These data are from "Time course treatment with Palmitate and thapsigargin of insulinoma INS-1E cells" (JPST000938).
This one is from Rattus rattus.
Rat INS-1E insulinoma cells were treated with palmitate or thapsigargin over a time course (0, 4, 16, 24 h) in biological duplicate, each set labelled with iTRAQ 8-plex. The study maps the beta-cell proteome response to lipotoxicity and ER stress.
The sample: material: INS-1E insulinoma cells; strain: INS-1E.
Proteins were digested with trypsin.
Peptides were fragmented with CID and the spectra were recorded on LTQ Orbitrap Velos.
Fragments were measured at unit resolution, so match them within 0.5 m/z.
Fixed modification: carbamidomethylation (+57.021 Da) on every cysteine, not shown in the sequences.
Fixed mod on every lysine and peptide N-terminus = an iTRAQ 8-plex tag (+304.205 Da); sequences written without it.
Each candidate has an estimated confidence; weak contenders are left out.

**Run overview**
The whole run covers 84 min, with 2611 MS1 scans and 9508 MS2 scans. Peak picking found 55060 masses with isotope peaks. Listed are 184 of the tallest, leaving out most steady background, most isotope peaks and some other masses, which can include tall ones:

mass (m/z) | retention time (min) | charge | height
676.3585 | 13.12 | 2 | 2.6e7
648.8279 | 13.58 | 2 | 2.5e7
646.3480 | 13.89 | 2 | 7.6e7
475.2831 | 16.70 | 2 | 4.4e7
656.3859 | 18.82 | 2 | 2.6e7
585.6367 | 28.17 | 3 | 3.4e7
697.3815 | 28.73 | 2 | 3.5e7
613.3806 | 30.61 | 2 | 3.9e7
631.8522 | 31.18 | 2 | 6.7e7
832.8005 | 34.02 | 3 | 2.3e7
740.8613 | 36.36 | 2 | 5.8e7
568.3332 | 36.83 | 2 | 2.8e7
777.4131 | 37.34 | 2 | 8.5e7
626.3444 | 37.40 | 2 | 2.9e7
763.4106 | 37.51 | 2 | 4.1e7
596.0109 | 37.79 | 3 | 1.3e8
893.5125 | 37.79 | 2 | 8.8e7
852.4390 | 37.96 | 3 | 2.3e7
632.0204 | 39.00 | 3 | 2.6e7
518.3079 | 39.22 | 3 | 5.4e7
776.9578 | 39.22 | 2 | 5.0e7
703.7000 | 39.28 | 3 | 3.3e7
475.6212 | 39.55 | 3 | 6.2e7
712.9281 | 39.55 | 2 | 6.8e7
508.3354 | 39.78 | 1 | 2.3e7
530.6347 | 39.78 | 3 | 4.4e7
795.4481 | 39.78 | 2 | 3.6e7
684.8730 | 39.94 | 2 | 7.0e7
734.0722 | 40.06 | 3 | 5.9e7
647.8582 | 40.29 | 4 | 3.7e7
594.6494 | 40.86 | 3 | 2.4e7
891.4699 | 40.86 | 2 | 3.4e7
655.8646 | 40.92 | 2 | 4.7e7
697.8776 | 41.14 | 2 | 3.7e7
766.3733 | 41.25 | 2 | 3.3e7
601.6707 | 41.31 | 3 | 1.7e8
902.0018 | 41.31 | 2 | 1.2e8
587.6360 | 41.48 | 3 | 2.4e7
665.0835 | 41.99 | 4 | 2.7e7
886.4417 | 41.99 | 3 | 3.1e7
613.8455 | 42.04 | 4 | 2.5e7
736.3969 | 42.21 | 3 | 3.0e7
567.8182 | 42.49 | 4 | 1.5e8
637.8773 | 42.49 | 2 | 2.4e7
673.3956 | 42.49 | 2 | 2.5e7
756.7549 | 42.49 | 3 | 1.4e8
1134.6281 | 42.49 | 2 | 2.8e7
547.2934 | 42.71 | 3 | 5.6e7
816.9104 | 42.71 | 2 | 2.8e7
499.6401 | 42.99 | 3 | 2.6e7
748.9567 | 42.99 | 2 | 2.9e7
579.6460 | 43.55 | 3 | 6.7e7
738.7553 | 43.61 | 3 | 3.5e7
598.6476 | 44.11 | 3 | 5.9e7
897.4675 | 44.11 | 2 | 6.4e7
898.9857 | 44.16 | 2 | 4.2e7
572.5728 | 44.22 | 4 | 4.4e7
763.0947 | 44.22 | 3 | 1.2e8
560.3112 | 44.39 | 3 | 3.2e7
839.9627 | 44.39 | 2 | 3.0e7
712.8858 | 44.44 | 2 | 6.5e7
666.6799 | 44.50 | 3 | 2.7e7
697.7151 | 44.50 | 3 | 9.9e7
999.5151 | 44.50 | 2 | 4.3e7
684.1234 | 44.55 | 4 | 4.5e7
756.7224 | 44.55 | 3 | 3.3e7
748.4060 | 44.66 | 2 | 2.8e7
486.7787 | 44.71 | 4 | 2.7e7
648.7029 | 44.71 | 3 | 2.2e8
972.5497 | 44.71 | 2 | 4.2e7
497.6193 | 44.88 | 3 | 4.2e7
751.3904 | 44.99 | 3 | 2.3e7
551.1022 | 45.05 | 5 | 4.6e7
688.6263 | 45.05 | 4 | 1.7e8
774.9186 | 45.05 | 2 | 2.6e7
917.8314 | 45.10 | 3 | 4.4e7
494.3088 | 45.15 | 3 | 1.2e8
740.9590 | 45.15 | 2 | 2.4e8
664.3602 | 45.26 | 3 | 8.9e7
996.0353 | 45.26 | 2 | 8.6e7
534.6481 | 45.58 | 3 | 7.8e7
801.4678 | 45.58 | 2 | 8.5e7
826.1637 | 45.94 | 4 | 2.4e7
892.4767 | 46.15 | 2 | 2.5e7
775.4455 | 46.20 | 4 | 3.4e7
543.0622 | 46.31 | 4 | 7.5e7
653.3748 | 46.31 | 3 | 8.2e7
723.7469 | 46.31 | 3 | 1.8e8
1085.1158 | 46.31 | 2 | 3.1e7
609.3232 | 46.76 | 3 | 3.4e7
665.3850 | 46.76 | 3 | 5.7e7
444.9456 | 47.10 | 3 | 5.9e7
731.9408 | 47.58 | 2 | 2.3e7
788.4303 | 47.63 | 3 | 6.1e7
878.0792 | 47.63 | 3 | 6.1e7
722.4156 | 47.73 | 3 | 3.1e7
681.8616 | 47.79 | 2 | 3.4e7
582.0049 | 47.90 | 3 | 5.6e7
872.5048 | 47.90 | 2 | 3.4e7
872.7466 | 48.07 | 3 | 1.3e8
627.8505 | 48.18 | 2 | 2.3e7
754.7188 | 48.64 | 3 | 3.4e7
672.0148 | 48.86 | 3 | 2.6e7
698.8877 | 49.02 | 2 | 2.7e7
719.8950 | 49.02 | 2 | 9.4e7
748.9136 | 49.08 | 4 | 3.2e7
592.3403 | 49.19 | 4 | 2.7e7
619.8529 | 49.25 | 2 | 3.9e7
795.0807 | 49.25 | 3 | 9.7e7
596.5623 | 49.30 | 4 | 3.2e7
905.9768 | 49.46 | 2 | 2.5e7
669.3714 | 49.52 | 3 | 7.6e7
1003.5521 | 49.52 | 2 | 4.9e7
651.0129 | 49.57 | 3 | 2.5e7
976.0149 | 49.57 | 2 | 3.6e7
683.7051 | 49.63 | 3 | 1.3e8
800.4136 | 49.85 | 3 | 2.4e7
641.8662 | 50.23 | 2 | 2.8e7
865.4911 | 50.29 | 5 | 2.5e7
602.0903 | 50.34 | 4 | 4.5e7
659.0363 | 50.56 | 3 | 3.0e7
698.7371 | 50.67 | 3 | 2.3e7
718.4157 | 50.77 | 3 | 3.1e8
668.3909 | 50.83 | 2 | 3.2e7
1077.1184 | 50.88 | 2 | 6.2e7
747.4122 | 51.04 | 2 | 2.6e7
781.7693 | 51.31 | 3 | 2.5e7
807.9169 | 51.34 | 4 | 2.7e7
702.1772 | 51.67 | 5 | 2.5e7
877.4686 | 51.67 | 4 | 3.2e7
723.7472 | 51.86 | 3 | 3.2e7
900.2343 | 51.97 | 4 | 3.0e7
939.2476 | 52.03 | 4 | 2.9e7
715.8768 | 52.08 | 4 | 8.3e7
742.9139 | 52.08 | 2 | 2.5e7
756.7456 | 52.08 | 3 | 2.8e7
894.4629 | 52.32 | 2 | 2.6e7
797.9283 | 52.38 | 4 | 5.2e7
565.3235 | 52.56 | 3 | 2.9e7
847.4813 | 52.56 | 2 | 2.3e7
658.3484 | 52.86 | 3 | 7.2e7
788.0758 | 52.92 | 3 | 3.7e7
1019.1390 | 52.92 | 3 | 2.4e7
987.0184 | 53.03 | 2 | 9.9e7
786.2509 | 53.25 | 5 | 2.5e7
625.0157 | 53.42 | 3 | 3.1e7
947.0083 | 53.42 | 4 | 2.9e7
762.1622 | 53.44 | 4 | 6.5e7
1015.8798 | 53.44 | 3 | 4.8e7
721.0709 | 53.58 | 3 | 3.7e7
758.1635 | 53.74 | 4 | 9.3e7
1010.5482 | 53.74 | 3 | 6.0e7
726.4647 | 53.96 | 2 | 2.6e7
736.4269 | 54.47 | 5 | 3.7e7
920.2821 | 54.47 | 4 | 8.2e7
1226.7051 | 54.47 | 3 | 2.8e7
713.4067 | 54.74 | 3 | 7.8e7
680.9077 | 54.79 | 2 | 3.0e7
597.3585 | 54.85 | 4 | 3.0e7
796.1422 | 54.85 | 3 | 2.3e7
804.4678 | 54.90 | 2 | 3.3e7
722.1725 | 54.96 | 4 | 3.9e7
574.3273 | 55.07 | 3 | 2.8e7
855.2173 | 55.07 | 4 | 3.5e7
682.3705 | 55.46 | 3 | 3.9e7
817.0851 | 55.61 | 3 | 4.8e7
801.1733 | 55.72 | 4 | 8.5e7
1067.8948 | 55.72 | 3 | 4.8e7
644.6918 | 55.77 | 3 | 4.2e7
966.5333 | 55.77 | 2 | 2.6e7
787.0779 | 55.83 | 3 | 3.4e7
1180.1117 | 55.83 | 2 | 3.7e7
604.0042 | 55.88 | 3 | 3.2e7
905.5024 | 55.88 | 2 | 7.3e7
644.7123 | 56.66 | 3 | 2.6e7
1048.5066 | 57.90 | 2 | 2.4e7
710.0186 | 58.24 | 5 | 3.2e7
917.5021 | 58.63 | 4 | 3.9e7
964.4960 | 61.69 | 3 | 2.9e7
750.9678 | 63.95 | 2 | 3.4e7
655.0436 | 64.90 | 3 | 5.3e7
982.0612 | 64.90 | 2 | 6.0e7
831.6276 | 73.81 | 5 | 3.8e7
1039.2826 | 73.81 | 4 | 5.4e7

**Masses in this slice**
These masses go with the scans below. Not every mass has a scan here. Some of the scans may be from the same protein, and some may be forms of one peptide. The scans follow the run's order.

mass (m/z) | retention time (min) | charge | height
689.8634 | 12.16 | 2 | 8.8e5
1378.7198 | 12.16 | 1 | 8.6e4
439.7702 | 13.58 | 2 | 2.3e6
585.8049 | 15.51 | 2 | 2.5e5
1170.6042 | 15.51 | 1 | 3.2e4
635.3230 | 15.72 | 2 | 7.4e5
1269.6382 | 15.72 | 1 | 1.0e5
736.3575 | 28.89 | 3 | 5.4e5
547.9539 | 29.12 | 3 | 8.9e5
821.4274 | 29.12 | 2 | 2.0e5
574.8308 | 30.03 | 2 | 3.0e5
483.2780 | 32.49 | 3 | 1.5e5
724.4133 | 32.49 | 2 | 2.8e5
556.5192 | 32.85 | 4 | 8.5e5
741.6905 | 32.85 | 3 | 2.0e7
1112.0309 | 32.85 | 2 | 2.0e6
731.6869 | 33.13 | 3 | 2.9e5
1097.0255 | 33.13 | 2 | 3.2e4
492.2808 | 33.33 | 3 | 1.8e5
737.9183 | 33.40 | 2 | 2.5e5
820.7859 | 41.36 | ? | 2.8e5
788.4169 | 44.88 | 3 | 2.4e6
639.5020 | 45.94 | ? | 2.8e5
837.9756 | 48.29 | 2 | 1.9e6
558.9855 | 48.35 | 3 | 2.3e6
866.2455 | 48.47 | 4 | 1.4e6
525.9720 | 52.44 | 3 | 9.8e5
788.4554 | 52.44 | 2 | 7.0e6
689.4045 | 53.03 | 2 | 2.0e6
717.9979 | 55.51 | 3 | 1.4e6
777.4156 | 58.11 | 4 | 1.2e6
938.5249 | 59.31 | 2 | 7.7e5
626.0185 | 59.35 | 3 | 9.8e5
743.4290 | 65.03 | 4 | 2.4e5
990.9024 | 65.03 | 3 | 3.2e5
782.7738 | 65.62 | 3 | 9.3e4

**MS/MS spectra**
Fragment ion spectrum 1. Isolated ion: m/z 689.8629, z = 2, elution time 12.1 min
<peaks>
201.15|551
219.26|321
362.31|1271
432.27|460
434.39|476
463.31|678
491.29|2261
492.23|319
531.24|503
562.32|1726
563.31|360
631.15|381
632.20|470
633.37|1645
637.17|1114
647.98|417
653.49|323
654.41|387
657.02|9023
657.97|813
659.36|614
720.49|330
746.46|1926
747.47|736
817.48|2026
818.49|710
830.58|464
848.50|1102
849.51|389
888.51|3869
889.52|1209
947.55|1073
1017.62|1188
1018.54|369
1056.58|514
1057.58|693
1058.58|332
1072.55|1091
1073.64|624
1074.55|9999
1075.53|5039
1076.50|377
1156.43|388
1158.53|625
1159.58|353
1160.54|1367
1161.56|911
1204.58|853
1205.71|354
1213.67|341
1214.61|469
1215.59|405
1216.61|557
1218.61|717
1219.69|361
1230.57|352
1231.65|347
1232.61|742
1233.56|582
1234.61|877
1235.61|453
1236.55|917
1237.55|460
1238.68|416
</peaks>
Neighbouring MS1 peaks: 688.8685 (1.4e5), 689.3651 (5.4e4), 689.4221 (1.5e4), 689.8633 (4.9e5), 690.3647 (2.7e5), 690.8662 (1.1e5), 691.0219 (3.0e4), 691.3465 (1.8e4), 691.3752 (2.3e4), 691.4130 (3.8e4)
Explained peaks: 362.31: b1+, 432.27: y3+, 463.31: a2+, 491.29: b2+, 492.23: b2+ iso1, 531.24: y4+, 562.32: b3+, 563.31: b3+ iso1, 633.37: b4+, 659.36: y5+, 720.49: b5+, 746.46: y6+, 747.47: y6+ iso1, 817.48: y7+, 818.49: y7+ iso1, 830.58: b6-H2O+, 848.50: b6+, 849.51: b6+ iso1, 888.51: y8+, 889.52: y8+ iso1, 947.55: b7+, 1017.62: y9+, 1018.54: y9+ iso1, 1057.58: b8-H2O+, 1204.58: b9+, 1205.71: b9+ iso1
Likeliest peptide: GEAASQVQER
Confidence: 0.99

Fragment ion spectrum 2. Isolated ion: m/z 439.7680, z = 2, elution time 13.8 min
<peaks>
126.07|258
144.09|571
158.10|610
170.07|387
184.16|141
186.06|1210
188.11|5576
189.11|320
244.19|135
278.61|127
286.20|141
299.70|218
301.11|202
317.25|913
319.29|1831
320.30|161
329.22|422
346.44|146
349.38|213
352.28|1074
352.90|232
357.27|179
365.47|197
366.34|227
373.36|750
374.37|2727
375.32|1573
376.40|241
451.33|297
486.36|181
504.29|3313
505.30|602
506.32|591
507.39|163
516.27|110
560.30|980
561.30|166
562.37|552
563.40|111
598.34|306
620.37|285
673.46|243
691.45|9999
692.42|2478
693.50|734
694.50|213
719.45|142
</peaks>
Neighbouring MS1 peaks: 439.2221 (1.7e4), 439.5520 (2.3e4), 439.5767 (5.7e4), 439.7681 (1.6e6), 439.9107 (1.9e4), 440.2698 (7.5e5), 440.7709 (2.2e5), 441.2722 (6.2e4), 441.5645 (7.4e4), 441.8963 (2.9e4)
Explained peaks: -
Likeliest peptide: unassigned

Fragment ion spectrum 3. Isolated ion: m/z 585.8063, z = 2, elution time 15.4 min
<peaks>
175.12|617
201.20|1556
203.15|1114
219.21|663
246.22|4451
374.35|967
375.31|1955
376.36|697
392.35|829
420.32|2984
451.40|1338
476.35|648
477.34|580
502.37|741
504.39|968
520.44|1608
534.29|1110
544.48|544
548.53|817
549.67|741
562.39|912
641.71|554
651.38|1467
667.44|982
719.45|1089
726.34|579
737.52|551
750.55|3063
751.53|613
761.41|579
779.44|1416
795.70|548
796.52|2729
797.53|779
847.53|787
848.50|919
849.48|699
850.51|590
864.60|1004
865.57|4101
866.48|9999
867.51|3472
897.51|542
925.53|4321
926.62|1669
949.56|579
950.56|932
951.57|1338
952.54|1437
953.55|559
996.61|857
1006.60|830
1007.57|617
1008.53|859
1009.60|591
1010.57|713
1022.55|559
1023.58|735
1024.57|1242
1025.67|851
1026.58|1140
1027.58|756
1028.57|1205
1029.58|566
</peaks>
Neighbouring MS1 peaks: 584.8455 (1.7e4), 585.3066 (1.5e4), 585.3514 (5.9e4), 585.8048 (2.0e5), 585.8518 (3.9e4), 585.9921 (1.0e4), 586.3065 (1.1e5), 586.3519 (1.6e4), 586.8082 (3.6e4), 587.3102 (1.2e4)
Explained peaks: 175.12: y1+, 246.22: y2+, 375.31: y3+, 376.36: y3+ iso1, 392.35: b1+, 502.37: b2-H2O+, 504.39: y4+, 520.44: b2+, 651.38: y5+, 667.44: b3+, 761.41: y6-H2O+, 779.44: y6+, 796.52: b4+, 797.53: b4+ iso1, 897.51: a5+, 925.53: b5+, 926.62: b5+ iso1, 996.61: b6+
Likeliest peptide: SQFEEAR
Confidence: 0.99

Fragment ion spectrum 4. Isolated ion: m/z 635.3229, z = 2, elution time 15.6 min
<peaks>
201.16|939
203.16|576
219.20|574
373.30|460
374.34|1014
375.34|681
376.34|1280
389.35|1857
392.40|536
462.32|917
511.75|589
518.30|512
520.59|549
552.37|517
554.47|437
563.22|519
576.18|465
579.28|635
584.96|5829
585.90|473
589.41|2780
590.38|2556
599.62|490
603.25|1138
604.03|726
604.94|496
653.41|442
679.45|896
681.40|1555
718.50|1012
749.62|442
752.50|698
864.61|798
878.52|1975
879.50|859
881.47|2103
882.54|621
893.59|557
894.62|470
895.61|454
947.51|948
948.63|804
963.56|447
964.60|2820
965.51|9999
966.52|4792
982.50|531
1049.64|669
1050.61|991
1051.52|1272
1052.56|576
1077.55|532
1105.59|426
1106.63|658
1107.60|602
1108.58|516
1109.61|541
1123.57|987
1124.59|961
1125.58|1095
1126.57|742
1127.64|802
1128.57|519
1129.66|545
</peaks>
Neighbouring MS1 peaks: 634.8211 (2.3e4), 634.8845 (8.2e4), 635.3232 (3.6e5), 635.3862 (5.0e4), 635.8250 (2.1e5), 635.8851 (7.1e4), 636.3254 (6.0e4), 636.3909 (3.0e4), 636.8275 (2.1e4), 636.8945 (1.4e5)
Explained peaks: 389.35: y3+, 392.40: b1+, 518.30: y4+, 552.37: b2+, 589.41: y5+, 653.41: a3+, 681.40: b3+, 718.50: y6+, 752.50: b4+, 878.52: y7+, 879.50: y7+ iso1, 881.47: b5+, 882.54: b5+ iso1, 964.60: b6-H2O+, 965.51: b6-NH3+, 966.52: b6-NH3+ iso1, 982.50: b6+, 1077.55: b7-H2O+
Likeliest peptide: SCEAETLR
Confidence: 0.99

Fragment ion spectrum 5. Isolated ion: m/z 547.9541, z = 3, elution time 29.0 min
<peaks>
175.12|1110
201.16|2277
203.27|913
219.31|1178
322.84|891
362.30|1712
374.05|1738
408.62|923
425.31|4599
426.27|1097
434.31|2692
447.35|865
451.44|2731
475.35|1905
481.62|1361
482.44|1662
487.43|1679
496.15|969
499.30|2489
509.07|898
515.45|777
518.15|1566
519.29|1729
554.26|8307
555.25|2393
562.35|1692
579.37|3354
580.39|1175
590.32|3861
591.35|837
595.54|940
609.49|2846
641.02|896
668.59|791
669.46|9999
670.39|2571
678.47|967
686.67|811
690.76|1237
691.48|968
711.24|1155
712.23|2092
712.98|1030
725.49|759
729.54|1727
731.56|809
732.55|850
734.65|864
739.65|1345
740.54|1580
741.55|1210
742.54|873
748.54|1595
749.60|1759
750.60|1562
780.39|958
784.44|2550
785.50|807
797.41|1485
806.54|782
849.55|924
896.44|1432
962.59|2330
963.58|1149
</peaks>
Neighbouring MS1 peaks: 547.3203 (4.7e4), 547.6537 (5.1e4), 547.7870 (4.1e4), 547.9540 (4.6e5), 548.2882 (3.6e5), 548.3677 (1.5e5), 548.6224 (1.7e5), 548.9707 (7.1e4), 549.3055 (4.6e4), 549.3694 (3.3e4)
Explained peaks: 175.12: y1+, 362.30: b1+, 425.31: y3+, 426.27: y3+ iso1, 447.35: a2+, 475.35: b2+, 487.43: b6++, 554.26: y4+, 555.25: y4+ iso1, 562.35: a3+, 590.32: b3+, 591.35: b3+ iso1, 609.49: b8++, 641.02: y10++, 669.46: y5+, 670.39: y5+ iso1, 725.49: b10-H2O++, 734.65: b10++, 797.41: y6+, 896.44: y7+
Likeliest peptide: GLDRVQDEYSR
Confidence: 0.99

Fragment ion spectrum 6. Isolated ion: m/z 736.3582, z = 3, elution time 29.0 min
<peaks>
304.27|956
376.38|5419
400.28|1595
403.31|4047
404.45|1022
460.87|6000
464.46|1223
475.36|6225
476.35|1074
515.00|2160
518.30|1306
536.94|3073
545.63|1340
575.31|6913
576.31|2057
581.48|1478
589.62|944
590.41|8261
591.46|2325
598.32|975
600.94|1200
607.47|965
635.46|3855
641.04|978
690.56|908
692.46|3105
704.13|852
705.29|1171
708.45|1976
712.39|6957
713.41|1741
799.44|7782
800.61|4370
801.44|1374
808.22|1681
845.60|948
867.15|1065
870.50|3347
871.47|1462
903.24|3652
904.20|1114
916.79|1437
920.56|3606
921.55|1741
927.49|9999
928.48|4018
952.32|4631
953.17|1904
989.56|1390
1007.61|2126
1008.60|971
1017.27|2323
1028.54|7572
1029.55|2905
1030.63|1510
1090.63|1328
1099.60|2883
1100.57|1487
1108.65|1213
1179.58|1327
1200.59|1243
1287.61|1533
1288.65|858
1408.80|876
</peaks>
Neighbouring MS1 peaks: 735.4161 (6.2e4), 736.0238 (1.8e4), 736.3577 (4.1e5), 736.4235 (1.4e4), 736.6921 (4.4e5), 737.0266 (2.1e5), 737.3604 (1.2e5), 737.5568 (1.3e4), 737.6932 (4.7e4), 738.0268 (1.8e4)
Explained peaks: 304.27: y2+, 376.38: b1+, 400.28: y7++, 403.31: y3+, 404.45: y3+ iso1, 464.46: y9++, 475.36: b2+, 476.35: b2+ iso1, 515.00: y10++, 518.30: y4+, 575.31: y5+, 576.31: y5+ iso1, 590.41: b3+, 591.46: b3+ iso1, 600.94: y12++, 641.04: b9++, 712.39: y6+, 713.41: y6+ iso1, 799.44: y7+, 800.61: y7+ iso1, 845.60: b14++, 867.15: y16++, 870.50: y8+, 871.47: y8+ iso1, 903.24: b15++, 916.79: y17++, 920.56: b5+, 921.55: b5+ iso1, 927.49: y9+, 928.48: y9+ iso1, 952.32: b16++, 989.56: b6-H2O+, 1007.61: b6+, 1008.60: b6+ iso1, 1017.27: b17++, 1028.54: y10+, 1029.55: y10+ iso1, 1090.63: b7-H2O+, 1099.60: y11+, 1100.57: y11+ iso1, 1108.65: b7+, 1179.58: b8+, 1200.59: y12+, 1287.61: y13+, 1288.65: y13+ iso1, 1408.80: b11+
Likeliest peptide: AVDQW[+15.9949]STATGASHGDVER
Confidence: 0.70

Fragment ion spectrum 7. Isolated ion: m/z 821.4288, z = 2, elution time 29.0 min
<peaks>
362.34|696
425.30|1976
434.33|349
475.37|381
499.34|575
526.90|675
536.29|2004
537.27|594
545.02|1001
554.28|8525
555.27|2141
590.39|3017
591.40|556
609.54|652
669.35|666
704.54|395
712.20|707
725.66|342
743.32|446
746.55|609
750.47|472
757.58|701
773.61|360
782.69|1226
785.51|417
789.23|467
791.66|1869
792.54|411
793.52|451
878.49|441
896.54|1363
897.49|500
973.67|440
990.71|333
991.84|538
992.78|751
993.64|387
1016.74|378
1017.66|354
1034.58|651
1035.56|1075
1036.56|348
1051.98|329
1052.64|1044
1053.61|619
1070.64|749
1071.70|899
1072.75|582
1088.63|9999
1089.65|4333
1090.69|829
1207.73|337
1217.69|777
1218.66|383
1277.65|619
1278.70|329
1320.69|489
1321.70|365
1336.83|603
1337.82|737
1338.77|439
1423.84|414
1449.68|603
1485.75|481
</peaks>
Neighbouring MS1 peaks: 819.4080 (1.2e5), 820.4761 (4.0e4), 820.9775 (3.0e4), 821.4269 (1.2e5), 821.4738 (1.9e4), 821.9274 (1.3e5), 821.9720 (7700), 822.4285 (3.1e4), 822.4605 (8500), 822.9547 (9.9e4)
The same neutral mass as scan 5, at another charge and at about the same time. The peaks in common include scan 5's b1+, b2+, b3+, y3+, y4+, y5+ and y7+.
Explained peaks: 362.34: b1+, 425.30: y3+, 475.37: b2+, 526.90: y8++, 536.29: y4-H2O+, 545.02: b7++, 554.28: y4+, 555.27: y4+ iso1, 590.39: b3+, 591.40: b3+ iso1, 669.35: y5+, 746.55: b4+, 878.49: y7-H2O+, 896.54: y7+, 897.49: y7+ iso1, 973.67: b6+, 1034.58: y8-H2O+, 1035.56: y8-NH3+, 1036.56: y8-NH3+ iso1, 1052.64: y8+, 1053.61: y8+ iso1, 1070.64: b7-H2O+, 1071.70: b7-NH3+, 1072.75: b7-NH3+ iso1, 1088.63: b7+, 1089.65: b7+ iso1, 1217.69: b8+, 1218.66: b8+ iso1
Likeliest peptide: GLDRVQDEYSR
Confidence: 0.99

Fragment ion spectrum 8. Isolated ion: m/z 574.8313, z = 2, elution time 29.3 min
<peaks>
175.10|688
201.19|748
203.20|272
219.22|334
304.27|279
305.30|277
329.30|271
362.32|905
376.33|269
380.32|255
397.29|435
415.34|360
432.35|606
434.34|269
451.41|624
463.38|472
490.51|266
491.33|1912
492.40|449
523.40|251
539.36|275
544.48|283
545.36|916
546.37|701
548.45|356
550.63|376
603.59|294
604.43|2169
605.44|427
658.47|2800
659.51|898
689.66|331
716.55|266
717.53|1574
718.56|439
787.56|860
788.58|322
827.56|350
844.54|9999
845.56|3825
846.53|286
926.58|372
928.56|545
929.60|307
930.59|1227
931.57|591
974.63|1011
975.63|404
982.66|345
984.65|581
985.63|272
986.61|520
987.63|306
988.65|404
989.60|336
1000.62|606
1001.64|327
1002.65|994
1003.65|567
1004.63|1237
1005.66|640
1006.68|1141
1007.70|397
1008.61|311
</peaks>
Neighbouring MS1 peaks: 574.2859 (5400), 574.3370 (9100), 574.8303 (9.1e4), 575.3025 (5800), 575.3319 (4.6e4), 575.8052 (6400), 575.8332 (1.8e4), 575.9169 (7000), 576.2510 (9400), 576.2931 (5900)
Explained peaks: 175.10: y1+, 304.27: y2+, 362.32: b1+, 415.34: y3-NH3+, 432.35: y3+, 463.38: a2+, 491.33: b2+, 492.40: b2+ iso1, 545.36: y4+, 604.43: b3+, 605.44: b3+ iso1, 658.47: y5+, 659.51: y5+ iso1, 717.53: b4+, 718.56: b4+ iso1, 787.56: y6+, 788.58: y6+ iso1, 827.56: b5-H2O+, 974.63: b6+, 975.63: b6+ iso1
Likeliest peptide: GELLQER
Confidence: 0.50
Other candidates: GELIQER [0.50]

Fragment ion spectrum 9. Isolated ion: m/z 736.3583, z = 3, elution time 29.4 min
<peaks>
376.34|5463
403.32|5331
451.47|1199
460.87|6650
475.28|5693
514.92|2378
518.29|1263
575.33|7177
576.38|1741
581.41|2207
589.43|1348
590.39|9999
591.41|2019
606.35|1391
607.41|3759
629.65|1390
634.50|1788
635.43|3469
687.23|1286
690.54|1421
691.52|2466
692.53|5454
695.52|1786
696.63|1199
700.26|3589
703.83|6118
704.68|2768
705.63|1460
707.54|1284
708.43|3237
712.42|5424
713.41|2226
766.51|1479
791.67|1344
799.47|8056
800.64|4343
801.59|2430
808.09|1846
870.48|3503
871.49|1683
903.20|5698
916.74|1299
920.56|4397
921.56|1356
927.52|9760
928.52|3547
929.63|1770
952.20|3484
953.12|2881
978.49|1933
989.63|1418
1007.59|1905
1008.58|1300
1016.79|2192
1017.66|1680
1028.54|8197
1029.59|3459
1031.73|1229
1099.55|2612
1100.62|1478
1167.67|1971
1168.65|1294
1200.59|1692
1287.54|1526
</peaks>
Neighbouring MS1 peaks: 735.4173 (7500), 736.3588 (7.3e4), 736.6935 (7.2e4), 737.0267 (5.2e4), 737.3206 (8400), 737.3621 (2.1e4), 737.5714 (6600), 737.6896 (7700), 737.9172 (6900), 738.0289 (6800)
Explained peaks: 376.34: b1+, 403.32: y3+, 475.28: b2+, 514.92: y10++, 518.29: y4+, 575.33: y5+, 576.38: y5+ iso1, 590.39: b3+, 591.41: b3+ iso1, 712.42: y6+, 713.41: y6+ iso1, 799.47: y7+, 800.64: y7+ iso1, 808.09: b13-H2O++, 870.48: y8+, 871.49: y8+ iso1, 903.20: b15++, 916.74: y17++, 920.56: b5+, 921.56: b5+ iso1, 927.52: y9+, 928.52: y9+ iso1, 989.63: b6-H2O+, 1007.59: b6+, 1008.58: b6+ iso1, 1028.54: y10+, 1029.59: y10+ iso1, 1099.55: y11+, 1100.62: y11+ iso1, 1200.59: y12+, 1287.54: y13+
Likeliest peptide: AVDQW[+15.9949]STATGASHGDVER
Confidence: 0.60

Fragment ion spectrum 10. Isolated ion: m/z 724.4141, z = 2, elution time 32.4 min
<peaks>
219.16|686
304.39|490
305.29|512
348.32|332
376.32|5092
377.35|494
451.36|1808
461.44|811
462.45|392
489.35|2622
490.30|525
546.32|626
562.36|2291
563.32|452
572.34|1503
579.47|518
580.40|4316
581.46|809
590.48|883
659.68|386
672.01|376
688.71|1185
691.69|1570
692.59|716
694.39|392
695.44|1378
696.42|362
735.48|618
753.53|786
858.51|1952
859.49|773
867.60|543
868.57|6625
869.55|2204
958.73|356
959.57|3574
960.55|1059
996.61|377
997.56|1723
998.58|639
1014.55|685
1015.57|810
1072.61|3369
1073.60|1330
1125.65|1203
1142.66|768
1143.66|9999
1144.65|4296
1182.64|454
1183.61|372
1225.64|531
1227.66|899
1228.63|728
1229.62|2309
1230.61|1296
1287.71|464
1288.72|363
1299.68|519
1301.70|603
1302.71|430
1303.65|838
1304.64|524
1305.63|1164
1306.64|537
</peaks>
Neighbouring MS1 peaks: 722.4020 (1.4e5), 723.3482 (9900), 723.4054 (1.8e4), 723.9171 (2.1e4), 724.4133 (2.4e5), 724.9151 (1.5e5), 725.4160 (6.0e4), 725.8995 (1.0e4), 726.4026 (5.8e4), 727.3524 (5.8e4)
Explained peaks: 348.32: a1+, 376.32: b1+, 377.35: b1+ iso1, 451.36: y1+, 461.44: a2+, 489.35: b2+, 490.30: b2+ iso1, 562.36: a3+ or y2-H2O+, 572.34: b3-H2O+, 580.40: y2+, 581.46: y2+ iso1, 590.48: b3+, 695.44: y3+, 696.42: y3+ iso1, 735.48: b4-H2O+, 753.53: b4+, 858.51: y4+, 859.49: y4+ iso1, 868.57: b5+, 869.55: b5+ iso1, 959.57: y5+, 960.55: y5+ iso1, 997.56: b6+, 998.58: b6+ iso1, 1072.61: y6+, 1073.60: y6+ iso1
Likeliest peptide: ALTYDEK
Confidence: 0.99

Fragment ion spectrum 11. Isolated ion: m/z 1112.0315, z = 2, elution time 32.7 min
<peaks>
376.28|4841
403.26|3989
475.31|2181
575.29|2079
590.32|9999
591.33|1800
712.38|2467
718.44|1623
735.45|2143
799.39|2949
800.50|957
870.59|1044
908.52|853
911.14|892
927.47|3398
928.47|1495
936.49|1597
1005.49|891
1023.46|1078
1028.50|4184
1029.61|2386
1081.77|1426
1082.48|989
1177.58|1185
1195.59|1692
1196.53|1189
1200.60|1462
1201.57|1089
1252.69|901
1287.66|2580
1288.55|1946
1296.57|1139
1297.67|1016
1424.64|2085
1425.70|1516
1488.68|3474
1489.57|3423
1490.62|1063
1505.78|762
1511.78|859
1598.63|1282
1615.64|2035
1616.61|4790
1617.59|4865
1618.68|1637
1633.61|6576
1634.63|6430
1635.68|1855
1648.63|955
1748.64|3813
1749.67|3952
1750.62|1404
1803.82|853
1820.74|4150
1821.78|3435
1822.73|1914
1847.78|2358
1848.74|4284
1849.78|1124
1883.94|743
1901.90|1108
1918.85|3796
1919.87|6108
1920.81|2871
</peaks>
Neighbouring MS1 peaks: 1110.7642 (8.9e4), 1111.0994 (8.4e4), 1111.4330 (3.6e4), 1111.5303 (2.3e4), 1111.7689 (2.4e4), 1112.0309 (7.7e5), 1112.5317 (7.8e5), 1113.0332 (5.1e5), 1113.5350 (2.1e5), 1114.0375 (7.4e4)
Explained peaks: 376.28: b1+, 403.26: y3+, 475.31: b2+, 575.29: y5+, 590.32: b3+, 591.33: b3+ iso1, 712.38: y6+, 718.44: b4+, 799.39: y7+, 800.50: y7+ iso1, 870.59: y8+, 908.52: a5+, 911.14: b15++, 927.47: y9+, 928.47: y9+ iso1, 936.49: b5+, 1005.49: b6-H2O+, 1023.46: b6+, 1028.50: y10+, 1029.61: y10+ iso1, 1082.48: y11-NH3+, 1177.58: b8-H2O+, 1195.59: b8+, 1196.53: b8+ iso1, 1200.60: y12+, 1201.57: y12+ iso1, 1287.66: y13+, 1288.55: y13+ iso1, 1296.57: b9+, 1297.67: b9+ iso1, 1424.64: b11+, 1425.70: b11+ iso1, 1488.68: y14-NH3+, 1489.57: y14-NH3+ iso1, 1505.78: y14+, 1511.78: b12+, 1615.64: y15-H2O+, 1633.61: y15+, 1634.63: y15+ iso1, 1748.64: y16+, 1749.67: y16+ iso1, 1803.82: b15-NH3+, 1820.74: b15+, 1821.78: b15+ iso1, 1847.78: y17+, 1901.90: b16-H2O+, 1919.87: b16+, 1920.81: b16+ iso1
Likeliest peptide: AVDQW[+31.9898]STATGASHGDVER
Confidence: 0.90

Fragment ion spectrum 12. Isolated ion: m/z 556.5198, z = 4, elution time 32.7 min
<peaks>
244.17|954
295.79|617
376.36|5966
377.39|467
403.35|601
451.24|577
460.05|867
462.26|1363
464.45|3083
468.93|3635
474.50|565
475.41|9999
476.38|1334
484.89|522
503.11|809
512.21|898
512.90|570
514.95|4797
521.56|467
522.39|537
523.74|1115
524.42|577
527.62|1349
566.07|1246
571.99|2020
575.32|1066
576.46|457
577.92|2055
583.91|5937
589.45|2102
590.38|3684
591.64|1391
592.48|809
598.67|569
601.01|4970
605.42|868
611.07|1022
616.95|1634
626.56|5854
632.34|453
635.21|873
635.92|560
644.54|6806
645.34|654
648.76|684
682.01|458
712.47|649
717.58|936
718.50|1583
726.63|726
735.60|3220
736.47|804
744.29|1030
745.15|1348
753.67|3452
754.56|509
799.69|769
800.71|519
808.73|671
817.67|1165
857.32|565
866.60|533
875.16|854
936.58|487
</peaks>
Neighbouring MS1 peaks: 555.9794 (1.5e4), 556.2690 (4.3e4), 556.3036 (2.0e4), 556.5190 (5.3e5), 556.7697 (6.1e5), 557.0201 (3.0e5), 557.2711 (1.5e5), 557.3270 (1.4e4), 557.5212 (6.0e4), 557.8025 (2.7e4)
Same neutral mass as scan 11, at another charge and at about the same time. Recurring here: that scan's b1+, b2+, b3+, b4+, b5+, y3+, y5+ and y6+.
Explained peaks: 376.36: b1+, 377.39: b1+ iso1, 403.35: y3+, 464.45: y9++, 475.41: b2+, 476.38: b2+ iso1, 514.95: y10++, 575.32: y5+, 576.46: y5+ iso1, 583.91: y16+++, 590.38: b3+, 601.01: y12++, 616.95: y17+++, 644.54: y13++, 712.47: y6+, 718.50: b4+, 753.67: y14++, 817.67: y15++, 875.16: y16++, 936.58: b5+
Likeliest peptide: AVDQW[+31.9898]STATGASHGDVER
Confidence: 0.90

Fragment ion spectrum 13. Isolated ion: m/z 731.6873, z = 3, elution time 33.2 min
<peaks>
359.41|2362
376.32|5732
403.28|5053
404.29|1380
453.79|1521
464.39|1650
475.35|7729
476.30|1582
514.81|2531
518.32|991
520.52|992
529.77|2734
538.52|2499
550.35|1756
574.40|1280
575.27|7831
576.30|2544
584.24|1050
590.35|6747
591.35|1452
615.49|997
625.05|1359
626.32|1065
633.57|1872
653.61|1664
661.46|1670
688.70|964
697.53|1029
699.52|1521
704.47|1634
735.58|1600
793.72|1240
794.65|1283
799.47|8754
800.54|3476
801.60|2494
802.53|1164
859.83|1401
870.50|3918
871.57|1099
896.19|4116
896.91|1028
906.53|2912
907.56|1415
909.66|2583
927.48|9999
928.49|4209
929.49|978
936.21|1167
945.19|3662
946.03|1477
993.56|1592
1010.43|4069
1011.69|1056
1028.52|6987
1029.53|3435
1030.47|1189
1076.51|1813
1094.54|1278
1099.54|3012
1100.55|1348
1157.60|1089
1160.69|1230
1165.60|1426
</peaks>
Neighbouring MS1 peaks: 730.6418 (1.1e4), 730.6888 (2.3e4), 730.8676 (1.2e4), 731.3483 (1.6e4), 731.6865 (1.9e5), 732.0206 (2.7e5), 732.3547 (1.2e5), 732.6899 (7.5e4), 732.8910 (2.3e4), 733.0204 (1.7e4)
Explained peaks: 376.32: b1+, 403.28: y3+, 404.29: y3+ iso1, 464.39: y9++, 475.35: b2+, 476.30: b2+ iso1, 514.81: y10++, 518.32: y4+, 550.35: y11++, 575.27: y5+, 576.30: y5+ iso1, 590.35: b3+, 591.35: b3+ iso1, 633.57: b9++, 697.53: b11++, 799.47: y7+, 800.54: y7+ iso1, 870.50: y8+, 871.57: y8+ iso1, 927.48: y9+, 928.49: y9+ iso1, 945.19: b16++, 1028.52: y10+, 1029.53: y10+ iso1, 1076.51: b7-NH3+, 1099.54: y11+, 1100.55: y11+ iso1
Likeliest peptide: AVDQ[+0.9840]WSTATGASHGDVER as its M+1 isotope
Confidence: 0.90

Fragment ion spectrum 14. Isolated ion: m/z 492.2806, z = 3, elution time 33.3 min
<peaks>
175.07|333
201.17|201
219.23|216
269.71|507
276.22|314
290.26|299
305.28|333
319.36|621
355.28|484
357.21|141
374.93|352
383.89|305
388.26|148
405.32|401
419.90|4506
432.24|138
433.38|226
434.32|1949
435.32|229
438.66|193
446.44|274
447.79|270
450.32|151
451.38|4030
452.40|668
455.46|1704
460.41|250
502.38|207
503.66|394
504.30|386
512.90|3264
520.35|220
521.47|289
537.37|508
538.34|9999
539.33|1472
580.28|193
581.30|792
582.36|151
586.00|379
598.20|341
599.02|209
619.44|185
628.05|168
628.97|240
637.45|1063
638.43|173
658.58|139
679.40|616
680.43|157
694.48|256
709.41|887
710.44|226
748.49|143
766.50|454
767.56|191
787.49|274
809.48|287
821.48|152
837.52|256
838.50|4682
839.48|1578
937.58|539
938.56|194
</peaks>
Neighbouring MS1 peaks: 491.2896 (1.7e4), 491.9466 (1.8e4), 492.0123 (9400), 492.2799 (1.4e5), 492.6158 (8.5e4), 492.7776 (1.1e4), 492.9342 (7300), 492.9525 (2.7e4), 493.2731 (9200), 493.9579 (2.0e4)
Explained peaks: 269.71: y2++, 383.89: y4++, 419.90: b4++, 433.38: y1-H2O+, 434.32: b1+, 435.32: b1+ iso1, 447.79: y5++, 451.38: y1+, 452.40: y1+ iso1, 512.90: b6++, 520.35: y2-H2O+, 538.34: y2+, 539.33: y2+ iso1, 581.30: b2+, 582.36: b2+ iso1, 637.45: y3+, 638.43: y3+ iso1, 709.41: b3+, 710.44: b3+ iso1, 766.50: y4+, 767.56: y4+ iso1, 838.50: b4+, 839.48: b4+ iso1, 937.58: b5+, 938.56: b5+ iso1
Likeliest peptide: EFQEVSK
Confidence: 0.99

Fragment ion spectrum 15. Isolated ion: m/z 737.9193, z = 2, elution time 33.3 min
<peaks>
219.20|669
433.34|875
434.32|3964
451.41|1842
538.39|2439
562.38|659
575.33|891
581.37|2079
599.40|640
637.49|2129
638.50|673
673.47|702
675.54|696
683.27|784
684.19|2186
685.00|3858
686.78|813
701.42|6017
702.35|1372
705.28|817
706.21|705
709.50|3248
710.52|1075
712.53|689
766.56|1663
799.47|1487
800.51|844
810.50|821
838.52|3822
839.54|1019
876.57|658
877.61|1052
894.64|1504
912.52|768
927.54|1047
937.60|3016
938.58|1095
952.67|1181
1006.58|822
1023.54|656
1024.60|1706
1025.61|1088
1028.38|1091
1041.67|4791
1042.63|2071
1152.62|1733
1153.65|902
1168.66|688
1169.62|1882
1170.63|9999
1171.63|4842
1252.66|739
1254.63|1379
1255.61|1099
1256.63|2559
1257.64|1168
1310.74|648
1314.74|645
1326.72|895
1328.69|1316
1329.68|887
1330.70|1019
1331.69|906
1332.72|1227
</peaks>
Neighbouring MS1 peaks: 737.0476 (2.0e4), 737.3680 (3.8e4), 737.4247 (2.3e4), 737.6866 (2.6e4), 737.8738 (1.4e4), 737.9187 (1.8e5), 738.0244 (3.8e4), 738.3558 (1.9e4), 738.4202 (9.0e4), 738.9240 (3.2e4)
Same neutral mass as scan 14, in a different charge state and at about the same time. Shared peaks include scan 14's b2+, b3+, b4+, b5+, y1+, y2+, y3+ and y4+.
Explained peaks: 433.34: y1-H2O+, 434.32: b1+, 451.41: y1+, 538.39: y2+, 581.37: b2+, 637.49: y3+, 638.50: y3+ iso1, 709.50: b3+, 710.52: b3+ iso1, 766.56: y4+, 810.50: a4+, 838.52: b4+, 839.54: b4+ iso1, 876.57: y5-H2O+, 877.61: y5-NH3+, 894.64: y5+, 937.60: b5+, 938.58: b5+ iso1, 1006.58: b6-H2O+, 1023.54: y6-H2O+, 1024.60: b6+, 1025.61: b6+ iso1, 1041.67: y6+, 1042.63: y6+ iso1
Likeliest peptide: EFQEVSK
Confidence: 0.99

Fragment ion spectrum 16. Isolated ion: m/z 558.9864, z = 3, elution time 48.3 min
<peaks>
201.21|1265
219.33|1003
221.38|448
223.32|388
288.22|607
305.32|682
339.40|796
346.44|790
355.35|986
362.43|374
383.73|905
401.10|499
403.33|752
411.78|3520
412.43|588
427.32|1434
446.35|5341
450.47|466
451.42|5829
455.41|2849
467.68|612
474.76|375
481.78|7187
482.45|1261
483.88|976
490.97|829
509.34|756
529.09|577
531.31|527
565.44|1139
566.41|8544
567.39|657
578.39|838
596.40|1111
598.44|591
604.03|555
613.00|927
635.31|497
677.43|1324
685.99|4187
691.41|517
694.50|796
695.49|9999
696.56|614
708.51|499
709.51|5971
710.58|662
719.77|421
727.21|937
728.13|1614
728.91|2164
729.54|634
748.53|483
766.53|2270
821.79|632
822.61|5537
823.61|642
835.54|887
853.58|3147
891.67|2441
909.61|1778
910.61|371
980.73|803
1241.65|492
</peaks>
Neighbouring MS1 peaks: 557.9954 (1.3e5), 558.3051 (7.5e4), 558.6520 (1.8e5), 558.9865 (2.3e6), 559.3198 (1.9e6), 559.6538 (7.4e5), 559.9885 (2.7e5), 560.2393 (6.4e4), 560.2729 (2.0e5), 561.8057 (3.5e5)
Explained peaks: 355.35: b4++, 362.43: b1+, 383.73: y4++, 411.78: b5++, 427.32: y5++, 446.35: b6-H2O++, 451.42: y1+, 455.41: b6++, 481.78: b7-H2O++, 483.88: y6++, 490.97: b7++, 509.34: b2+, 566.41: y2+, 567.39: y2+ iso1, 578.39: b3-H2O+, 596.40: b3+, 604.03: b9-H2O++, 613.00: b9++, 677.43: y3-H2O+, 691.41: b4-H2O+, 695.49: y3+, 696.56: y3+ iso1, 709.51: b4+, 710.58: b4+ iso1, 748.53: y4-H2O+, 766.53: y4+, 822.61: b5+, 823.61: b5+ iso1, 835.54: y5-H2O+, 853.58: y5+, 891.67: b6-H2O+, 909.61: b6+, 910.61: b6+ iso1, 980.73: b7+
Likeliest peptide: GFSLLSAEDK
Confidence: 0.99

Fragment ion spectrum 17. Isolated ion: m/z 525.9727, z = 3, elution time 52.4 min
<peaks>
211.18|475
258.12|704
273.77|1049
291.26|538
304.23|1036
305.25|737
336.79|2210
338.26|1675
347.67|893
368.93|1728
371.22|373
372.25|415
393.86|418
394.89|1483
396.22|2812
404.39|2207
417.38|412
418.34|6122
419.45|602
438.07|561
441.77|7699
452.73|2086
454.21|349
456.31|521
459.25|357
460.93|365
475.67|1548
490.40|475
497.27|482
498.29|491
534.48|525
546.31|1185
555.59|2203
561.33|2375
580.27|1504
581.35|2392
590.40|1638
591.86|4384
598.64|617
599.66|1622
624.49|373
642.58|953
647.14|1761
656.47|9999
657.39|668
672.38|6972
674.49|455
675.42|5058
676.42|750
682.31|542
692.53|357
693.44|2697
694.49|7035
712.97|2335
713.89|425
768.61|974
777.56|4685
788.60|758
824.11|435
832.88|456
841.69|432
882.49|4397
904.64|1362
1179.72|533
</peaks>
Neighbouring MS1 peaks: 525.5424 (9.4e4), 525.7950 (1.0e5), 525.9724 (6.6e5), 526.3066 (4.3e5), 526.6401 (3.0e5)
Explained peaks: 336.79: y6++, 418.34: b1+, 419.45: b1+ iso1, 441.77: y8++, 452.73: b5++, 498.29: y9++, 580.27: y10++, 581.35: b2+, 672.38: y6+, 692.53: b10-H2O++, 694.49: b3+, 882.49: y8+, 904.64: b5+
Likeliest peptide: IYIPLPEEAAR
Confidence: 0.90

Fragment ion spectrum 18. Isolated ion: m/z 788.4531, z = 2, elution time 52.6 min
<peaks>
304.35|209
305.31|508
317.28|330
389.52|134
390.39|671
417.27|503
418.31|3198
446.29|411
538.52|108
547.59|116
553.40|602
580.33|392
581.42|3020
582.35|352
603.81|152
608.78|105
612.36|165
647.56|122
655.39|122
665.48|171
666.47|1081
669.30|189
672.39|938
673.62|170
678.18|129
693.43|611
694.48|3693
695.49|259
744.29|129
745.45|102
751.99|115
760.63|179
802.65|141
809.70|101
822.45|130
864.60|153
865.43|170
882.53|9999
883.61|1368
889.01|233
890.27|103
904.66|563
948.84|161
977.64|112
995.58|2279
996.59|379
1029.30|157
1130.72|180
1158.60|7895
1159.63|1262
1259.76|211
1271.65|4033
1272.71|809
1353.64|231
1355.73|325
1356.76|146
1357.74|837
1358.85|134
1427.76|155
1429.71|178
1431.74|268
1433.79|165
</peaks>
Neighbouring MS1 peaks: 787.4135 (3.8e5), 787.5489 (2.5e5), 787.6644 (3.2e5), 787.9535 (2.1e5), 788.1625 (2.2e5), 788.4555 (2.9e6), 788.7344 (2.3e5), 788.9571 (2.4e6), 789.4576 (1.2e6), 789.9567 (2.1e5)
Same neutral mass as scan 17, in a different charge state and at about the same time. Shared peaks include scan 17's b1+, b2+, b3+, b5+, y6+ and y8+.
Explained peaks: 317.28: y3+, 390.39: a1+, 418.31: b1+, 446.29: y4+, 553.40: a2+, 581.42: b2+, 582.35: b2+ iso1, 666.47: a3+, 672.39: y6+, 694.48: b3+, 695.49: b3+ iso1, 882.53: y8+, 883.61: y8+ iso1, 904.66: b5+, 995.58: y9+, 996.59: y9+ iso1, 1130.72: b7+, 1158.60: y10+, 1159.63: y10+ iso1, 1259.76: b8+
Likeliest peptide: IYIPLPEEAAR
Confidence: 0.99

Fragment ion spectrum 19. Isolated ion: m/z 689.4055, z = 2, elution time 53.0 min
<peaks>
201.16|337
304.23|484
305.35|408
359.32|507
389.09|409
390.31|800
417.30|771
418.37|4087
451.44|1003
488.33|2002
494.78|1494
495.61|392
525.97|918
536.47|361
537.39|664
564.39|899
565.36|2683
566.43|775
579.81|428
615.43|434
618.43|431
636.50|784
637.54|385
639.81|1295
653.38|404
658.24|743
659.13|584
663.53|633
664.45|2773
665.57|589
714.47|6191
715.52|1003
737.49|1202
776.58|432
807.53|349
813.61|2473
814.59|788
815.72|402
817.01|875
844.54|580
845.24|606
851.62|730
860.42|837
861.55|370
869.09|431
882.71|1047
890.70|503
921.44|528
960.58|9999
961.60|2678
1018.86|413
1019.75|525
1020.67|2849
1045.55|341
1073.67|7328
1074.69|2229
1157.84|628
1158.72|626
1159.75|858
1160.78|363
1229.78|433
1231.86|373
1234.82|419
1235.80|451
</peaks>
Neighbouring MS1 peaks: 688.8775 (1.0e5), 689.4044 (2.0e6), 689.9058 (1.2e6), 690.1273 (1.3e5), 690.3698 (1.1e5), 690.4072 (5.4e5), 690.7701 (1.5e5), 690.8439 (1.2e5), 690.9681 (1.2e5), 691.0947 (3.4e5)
Explained peaks: 359.32: y3+, 390.31: a1+, 418.37: b1+, 488.33: y4+, 537.39: a2+, 565.36: b2+, 566.43: b2+ iso1, 636.50: a3+, 664.45: b3+, 665.57: b3+ iso1, 714.47: y6+, 715.52: y6+ iso1, 813.61: y7+, 814.59: y7+ iso1, 890.70: b5+, 960.58: y8+, 961.60: y8+ iso1, 1019.75: b6+
Likeliest peptide: LFVPEELAR
Confidence: 0.95

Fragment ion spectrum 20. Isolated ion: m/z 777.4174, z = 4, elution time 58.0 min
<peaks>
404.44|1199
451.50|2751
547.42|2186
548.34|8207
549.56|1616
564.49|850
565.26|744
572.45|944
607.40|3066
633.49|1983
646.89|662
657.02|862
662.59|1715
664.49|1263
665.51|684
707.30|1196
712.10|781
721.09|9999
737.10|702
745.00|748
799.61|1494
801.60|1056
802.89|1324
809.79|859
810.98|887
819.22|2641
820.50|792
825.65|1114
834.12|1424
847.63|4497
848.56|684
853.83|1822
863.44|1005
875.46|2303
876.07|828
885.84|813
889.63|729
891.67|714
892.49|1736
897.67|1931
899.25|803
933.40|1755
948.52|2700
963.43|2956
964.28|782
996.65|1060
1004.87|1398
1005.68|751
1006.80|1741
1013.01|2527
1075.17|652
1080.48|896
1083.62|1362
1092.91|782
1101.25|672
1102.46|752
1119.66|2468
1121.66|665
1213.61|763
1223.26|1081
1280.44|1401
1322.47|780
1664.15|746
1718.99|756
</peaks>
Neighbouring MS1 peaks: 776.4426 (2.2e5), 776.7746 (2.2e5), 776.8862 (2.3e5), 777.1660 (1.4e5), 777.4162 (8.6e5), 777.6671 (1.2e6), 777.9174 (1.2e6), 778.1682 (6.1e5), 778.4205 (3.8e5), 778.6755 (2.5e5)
Explained peaks: 451.50: y1+, 547.42: b2-H2O+, 548.34: y2+, 607.40: b8++, 657.02: b9++, 662.59: y3+ or b3+, 721.09: b10++, 799.61: b4+, 819.22: b12++, 834.12: y12++, 847.63: y5+, 848.56: y5+ iso1, 875.46: b13++, 933.40: b14++, 948.52: y6+, 1006.80: b15++, 1080.48: b16++, 1121.66: b17-H2O++, 1213.61: b8+, 1223.26: y19++ or b19++, 1280.44: b20++
Likeliest peptide: LFPHEVADVQPVLDM[+15.9949]FTGQNPK
Confidence: 0.99

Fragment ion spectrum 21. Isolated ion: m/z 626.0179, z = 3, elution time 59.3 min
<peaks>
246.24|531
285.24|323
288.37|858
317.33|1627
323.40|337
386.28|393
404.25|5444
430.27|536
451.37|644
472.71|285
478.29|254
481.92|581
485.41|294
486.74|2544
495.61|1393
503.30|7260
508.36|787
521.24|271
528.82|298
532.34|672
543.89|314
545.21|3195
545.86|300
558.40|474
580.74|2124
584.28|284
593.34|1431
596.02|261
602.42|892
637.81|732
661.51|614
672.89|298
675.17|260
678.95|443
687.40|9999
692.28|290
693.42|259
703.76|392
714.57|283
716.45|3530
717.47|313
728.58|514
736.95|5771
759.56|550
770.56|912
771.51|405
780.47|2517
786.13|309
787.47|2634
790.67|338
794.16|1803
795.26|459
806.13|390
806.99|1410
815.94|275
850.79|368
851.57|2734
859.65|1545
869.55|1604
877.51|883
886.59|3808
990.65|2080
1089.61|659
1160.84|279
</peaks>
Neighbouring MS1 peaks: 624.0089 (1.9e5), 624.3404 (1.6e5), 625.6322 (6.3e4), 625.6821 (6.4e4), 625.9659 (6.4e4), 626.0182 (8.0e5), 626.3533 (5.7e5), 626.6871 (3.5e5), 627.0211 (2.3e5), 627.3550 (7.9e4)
Explained peaks: 246.24: y2+, 317.33: y3+, 386.28: y4-H2O+, 404.25: y4+, 485.41: y5-H2O+, 503.30: y5+, 532.34: b2+, 543.89: y11++, 545.21: b7++, 580.74: b8++, 602.42: y6+, 661.51: b3+, 672.89: y13++, 687.40: b10++, 716.45: y7+, 717.47: y7+ iso1, 736.95: b11++, 780.47: b12++, 787.47: y8+, 806.99: b13-H2O++, 851.57: b14++, 869.55: y9-NH3+, 877.51: b5+, 886.59: y9+, 990.65: b6+, 1089.61: b7+, 1160.84: b8+
Likeliest peptide: NIEESIVANVVSAAR
Confidence: 0.99

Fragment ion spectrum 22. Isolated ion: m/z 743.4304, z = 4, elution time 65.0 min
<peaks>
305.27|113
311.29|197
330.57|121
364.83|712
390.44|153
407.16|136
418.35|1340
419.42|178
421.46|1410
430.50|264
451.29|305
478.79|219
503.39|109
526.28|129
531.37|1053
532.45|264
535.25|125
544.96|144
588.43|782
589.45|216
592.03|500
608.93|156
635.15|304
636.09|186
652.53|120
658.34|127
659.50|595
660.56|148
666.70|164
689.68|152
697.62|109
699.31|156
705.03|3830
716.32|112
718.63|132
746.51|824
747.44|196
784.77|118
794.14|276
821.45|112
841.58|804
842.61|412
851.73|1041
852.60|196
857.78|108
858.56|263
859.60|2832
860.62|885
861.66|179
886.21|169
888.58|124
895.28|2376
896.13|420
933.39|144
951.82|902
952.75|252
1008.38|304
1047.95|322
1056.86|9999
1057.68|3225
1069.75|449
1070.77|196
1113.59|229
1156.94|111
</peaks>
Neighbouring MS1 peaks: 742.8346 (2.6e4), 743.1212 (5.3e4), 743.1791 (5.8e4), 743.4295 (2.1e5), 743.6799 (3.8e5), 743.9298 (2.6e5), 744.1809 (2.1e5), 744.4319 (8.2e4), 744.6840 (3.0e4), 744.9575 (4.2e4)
Explained peaks: 418.35: b1+, 419.42: b1+ iso1, 531.37: b2+, 532.45: b2+ iso1, 588.43: b3+, 589.45: b3+ iso1, 659.50: b4+, 660.56: b4+ iso1, 705.03: y18+++, 746.51: b5+, 747.44: b5+ iso1, 794.14: y13++, 841.58: b6-H2O+, 842.61: b6-H2O+ iso1, 851.73: y14++, 858.56: y7-H2O+, 859.60: b6+, 860.62: b6+ iso1, 895.28: y15++, 951.82: y16++, 1008.38: y17++, 1056.86: y18++, 1069.75: b8+, 1070.77: b8+ iso1
Likeliest peptide: LLGASLPLLSDEQLQLVM[+15.9949]RGDLIR
Confidence: 0.99

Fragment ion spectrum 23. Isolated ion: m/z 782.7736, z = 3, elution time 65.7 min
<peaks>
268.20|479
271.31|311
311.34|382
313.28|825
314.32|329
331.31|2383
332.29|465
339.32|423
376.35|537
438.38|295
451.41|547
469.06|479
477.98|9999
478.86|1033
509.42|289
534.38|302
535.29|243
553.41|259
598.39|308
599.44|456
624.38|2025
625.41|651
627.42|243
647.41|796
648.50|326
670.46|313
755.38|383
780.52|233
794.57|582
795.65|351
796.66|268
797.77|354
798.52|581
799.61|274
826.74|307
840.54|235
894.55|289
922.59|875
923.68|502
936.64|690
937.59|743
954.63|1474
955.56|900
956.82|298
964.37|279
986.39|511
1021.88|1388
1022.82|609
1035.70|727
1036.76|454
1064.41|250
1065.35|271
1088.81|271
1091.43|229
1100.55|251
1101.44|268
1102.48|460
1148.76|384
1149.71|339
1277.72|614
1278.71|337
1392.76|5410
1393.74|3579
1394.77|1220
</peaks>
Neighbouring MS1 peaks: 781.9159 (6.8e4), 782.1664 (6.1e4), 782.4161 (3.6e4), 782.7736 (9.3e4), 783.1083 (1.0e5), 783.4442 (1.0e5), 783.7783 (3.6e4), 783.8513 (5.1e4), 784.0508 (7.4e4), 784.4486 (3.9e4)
Explained peaks: 313.28: y2-H2O+, 331.31: y2+, 376.35: b1+, 477.98: y9++, 534.38: b3+, 598.39: y5-H2O+, 670.46: y6-NH3+, 794.57: b5+, 795.65: b5+ iso1, 840.54: y8-NH3+, 922.59: b6+, 923.68: b6+ iso1, 936.64: y9-H2O+, 937.59: y9-NH3+, 954.63: y9+, 955.56: y9+ iso1, 1035.70: b7+, 1036.76: b7+ iso1, 1148.76: b8+, 1149.71: b8+ iso1, 1277.72: b9+, 1278.71: b9+ iso1, 1392.76: b10+, 1393.74: b10+ iso1
Likeliest peptide: ASALFQLLEDPGLAVADRR
Confidence: 0.99

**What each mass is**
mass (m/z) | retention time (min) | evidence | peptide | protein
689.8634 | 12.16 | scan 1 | GEAASQVQER | Dst
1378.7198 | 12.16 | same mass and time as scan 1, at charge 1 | GEAASQVQER | Dst
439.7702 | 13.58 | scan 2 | not assigned | -
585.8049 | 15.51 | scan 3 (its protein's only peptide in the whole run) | SQFEEAR | Adat3 (rests on one peptide)
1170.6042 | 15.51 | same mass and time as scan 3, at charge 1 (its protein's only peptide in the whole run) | SQFEEAR | Adat3 (rests on one peptide)
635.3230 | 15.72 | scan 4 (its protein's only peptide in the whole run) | SCEAETLR | Mycbp2 (rests on one peptide)
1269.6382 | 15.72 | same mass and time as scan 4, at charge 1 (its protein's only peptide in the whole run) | SCEAETLR | Mycbp2 (rests on one peptide)
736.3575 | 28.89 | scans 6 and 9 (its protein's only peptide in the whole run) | AVDQW[+15.9949]STATGASHGDVER (uncertain) | Lgals3bp, if the peptide is right (rests on one peptide)
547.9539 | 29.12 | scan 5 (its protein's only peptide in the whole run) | GLDRVQDEYSR | Sv2a (rests on one peptide)
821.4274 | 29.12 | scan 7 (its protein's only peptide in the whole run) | GLDRVQDEYSR | Sv2a (rests on one peptide)
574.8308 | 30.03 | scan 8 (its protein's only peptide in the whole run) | GELLQER (I or L uncertain) | Lpin2 (rests on one peptide)
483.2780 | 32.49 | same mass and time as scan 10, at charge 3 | ALTYDEK | Tbcd
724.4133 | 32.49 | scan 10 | ALTYDEK | Tbcd
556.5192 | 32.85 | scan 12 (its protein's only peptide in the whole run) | AVDQW[+31.9898]STATGASHGDVER | Lgals3bp (rests on one peptide)
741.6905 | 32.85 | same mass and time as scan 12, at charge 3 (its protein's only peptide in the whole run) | AVDQW[+31.9898]STATGASHGDVER | Lgals3bp (rests on one peptide)
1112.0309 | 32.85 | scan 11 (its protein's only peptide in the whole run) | AVDQW[+31.9898]STATGASHGDVER | Lgals3bp (rests on one peptide)
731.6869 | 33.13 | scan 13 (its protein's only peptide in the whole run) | AVDQ[+0.9840]WSTATGASHGDVER as its M+1 isotope | Lgals3bp (rests on one peptide)
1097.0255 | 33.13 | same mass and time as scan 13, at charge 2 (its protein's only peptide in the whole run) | AVDQ[+0.9840]WSTATGASHGDVER as its M+1 isotope | Lgals3bp (rests on one peptide)
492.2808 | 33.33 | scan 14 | EFQEVSK | Dst
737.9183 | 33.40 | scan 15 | EFQEVSK | Dst
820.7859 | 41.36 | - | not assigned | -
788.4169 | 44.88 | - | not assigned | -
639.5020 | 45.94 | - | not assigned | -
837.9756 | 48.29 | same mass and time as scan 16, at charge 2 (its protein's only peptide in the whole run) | GFSLLSAEDK | Parp1 (rests on one peptide)
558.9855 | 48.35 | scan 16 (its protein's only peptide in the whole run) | GFSLLSAEDK | Parp1 (rests on one peptide)
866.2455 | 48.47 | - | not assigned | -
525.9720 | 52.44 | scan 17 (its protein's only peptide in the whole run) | IYIPLPEEAAR | Vps4a (rests on one peptide)
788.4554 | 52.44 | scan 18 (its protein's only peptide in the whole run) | IYIPLPEEAAR | Vps4a (rests on one peptide)
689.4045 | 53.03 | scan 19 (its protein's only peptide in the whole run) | LFVPEELAR | Cyb5d2 (rests on one peptide)
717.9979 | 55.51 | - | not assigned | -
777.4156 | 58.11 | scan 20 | LFPHEVADVQPVLDM[+15.9949]FTGQNPK | Tbcd
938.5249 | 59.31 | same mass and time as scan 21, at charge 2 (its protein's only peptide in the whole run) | NIEESIVANVVSAAR | Synpo2 (rests on one peptide)
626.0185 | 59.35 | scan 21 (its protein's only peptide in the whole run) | NIEESIVANVVSAAR | Synpo2 (rests on one peptide)
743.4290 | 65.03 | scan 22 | LLGASLPLLSDEQLQLVM[+15.9949]RGDLIR | Mybbp1a
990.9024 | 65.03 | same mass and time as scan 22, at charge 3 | LLGASLPLLSDEQLQLVM[+15.9949]RGDLIR | Mybbp1a
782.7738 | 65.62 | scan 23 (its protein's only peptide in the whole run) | ASALFQLLEDPGLAVADRR | Tpgs1 (rests on one peptide)

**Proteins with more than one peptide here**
- Scans 1, 14 and 15: 2 peptides of Dystonin (Dst, A0A8I5ZQD4, Rattus norvegicus). These scans cover residues 5159-5165 and 5845-5854 of its 7701 residues.
- Scans 10 and 20: 2 peptides of Tubulin-specific chaperone D (Tbcd, A0A8I5ZJB6, Rattus norvegicus). These scans cover residues 121-142 and 449-455 of its 1208 residues.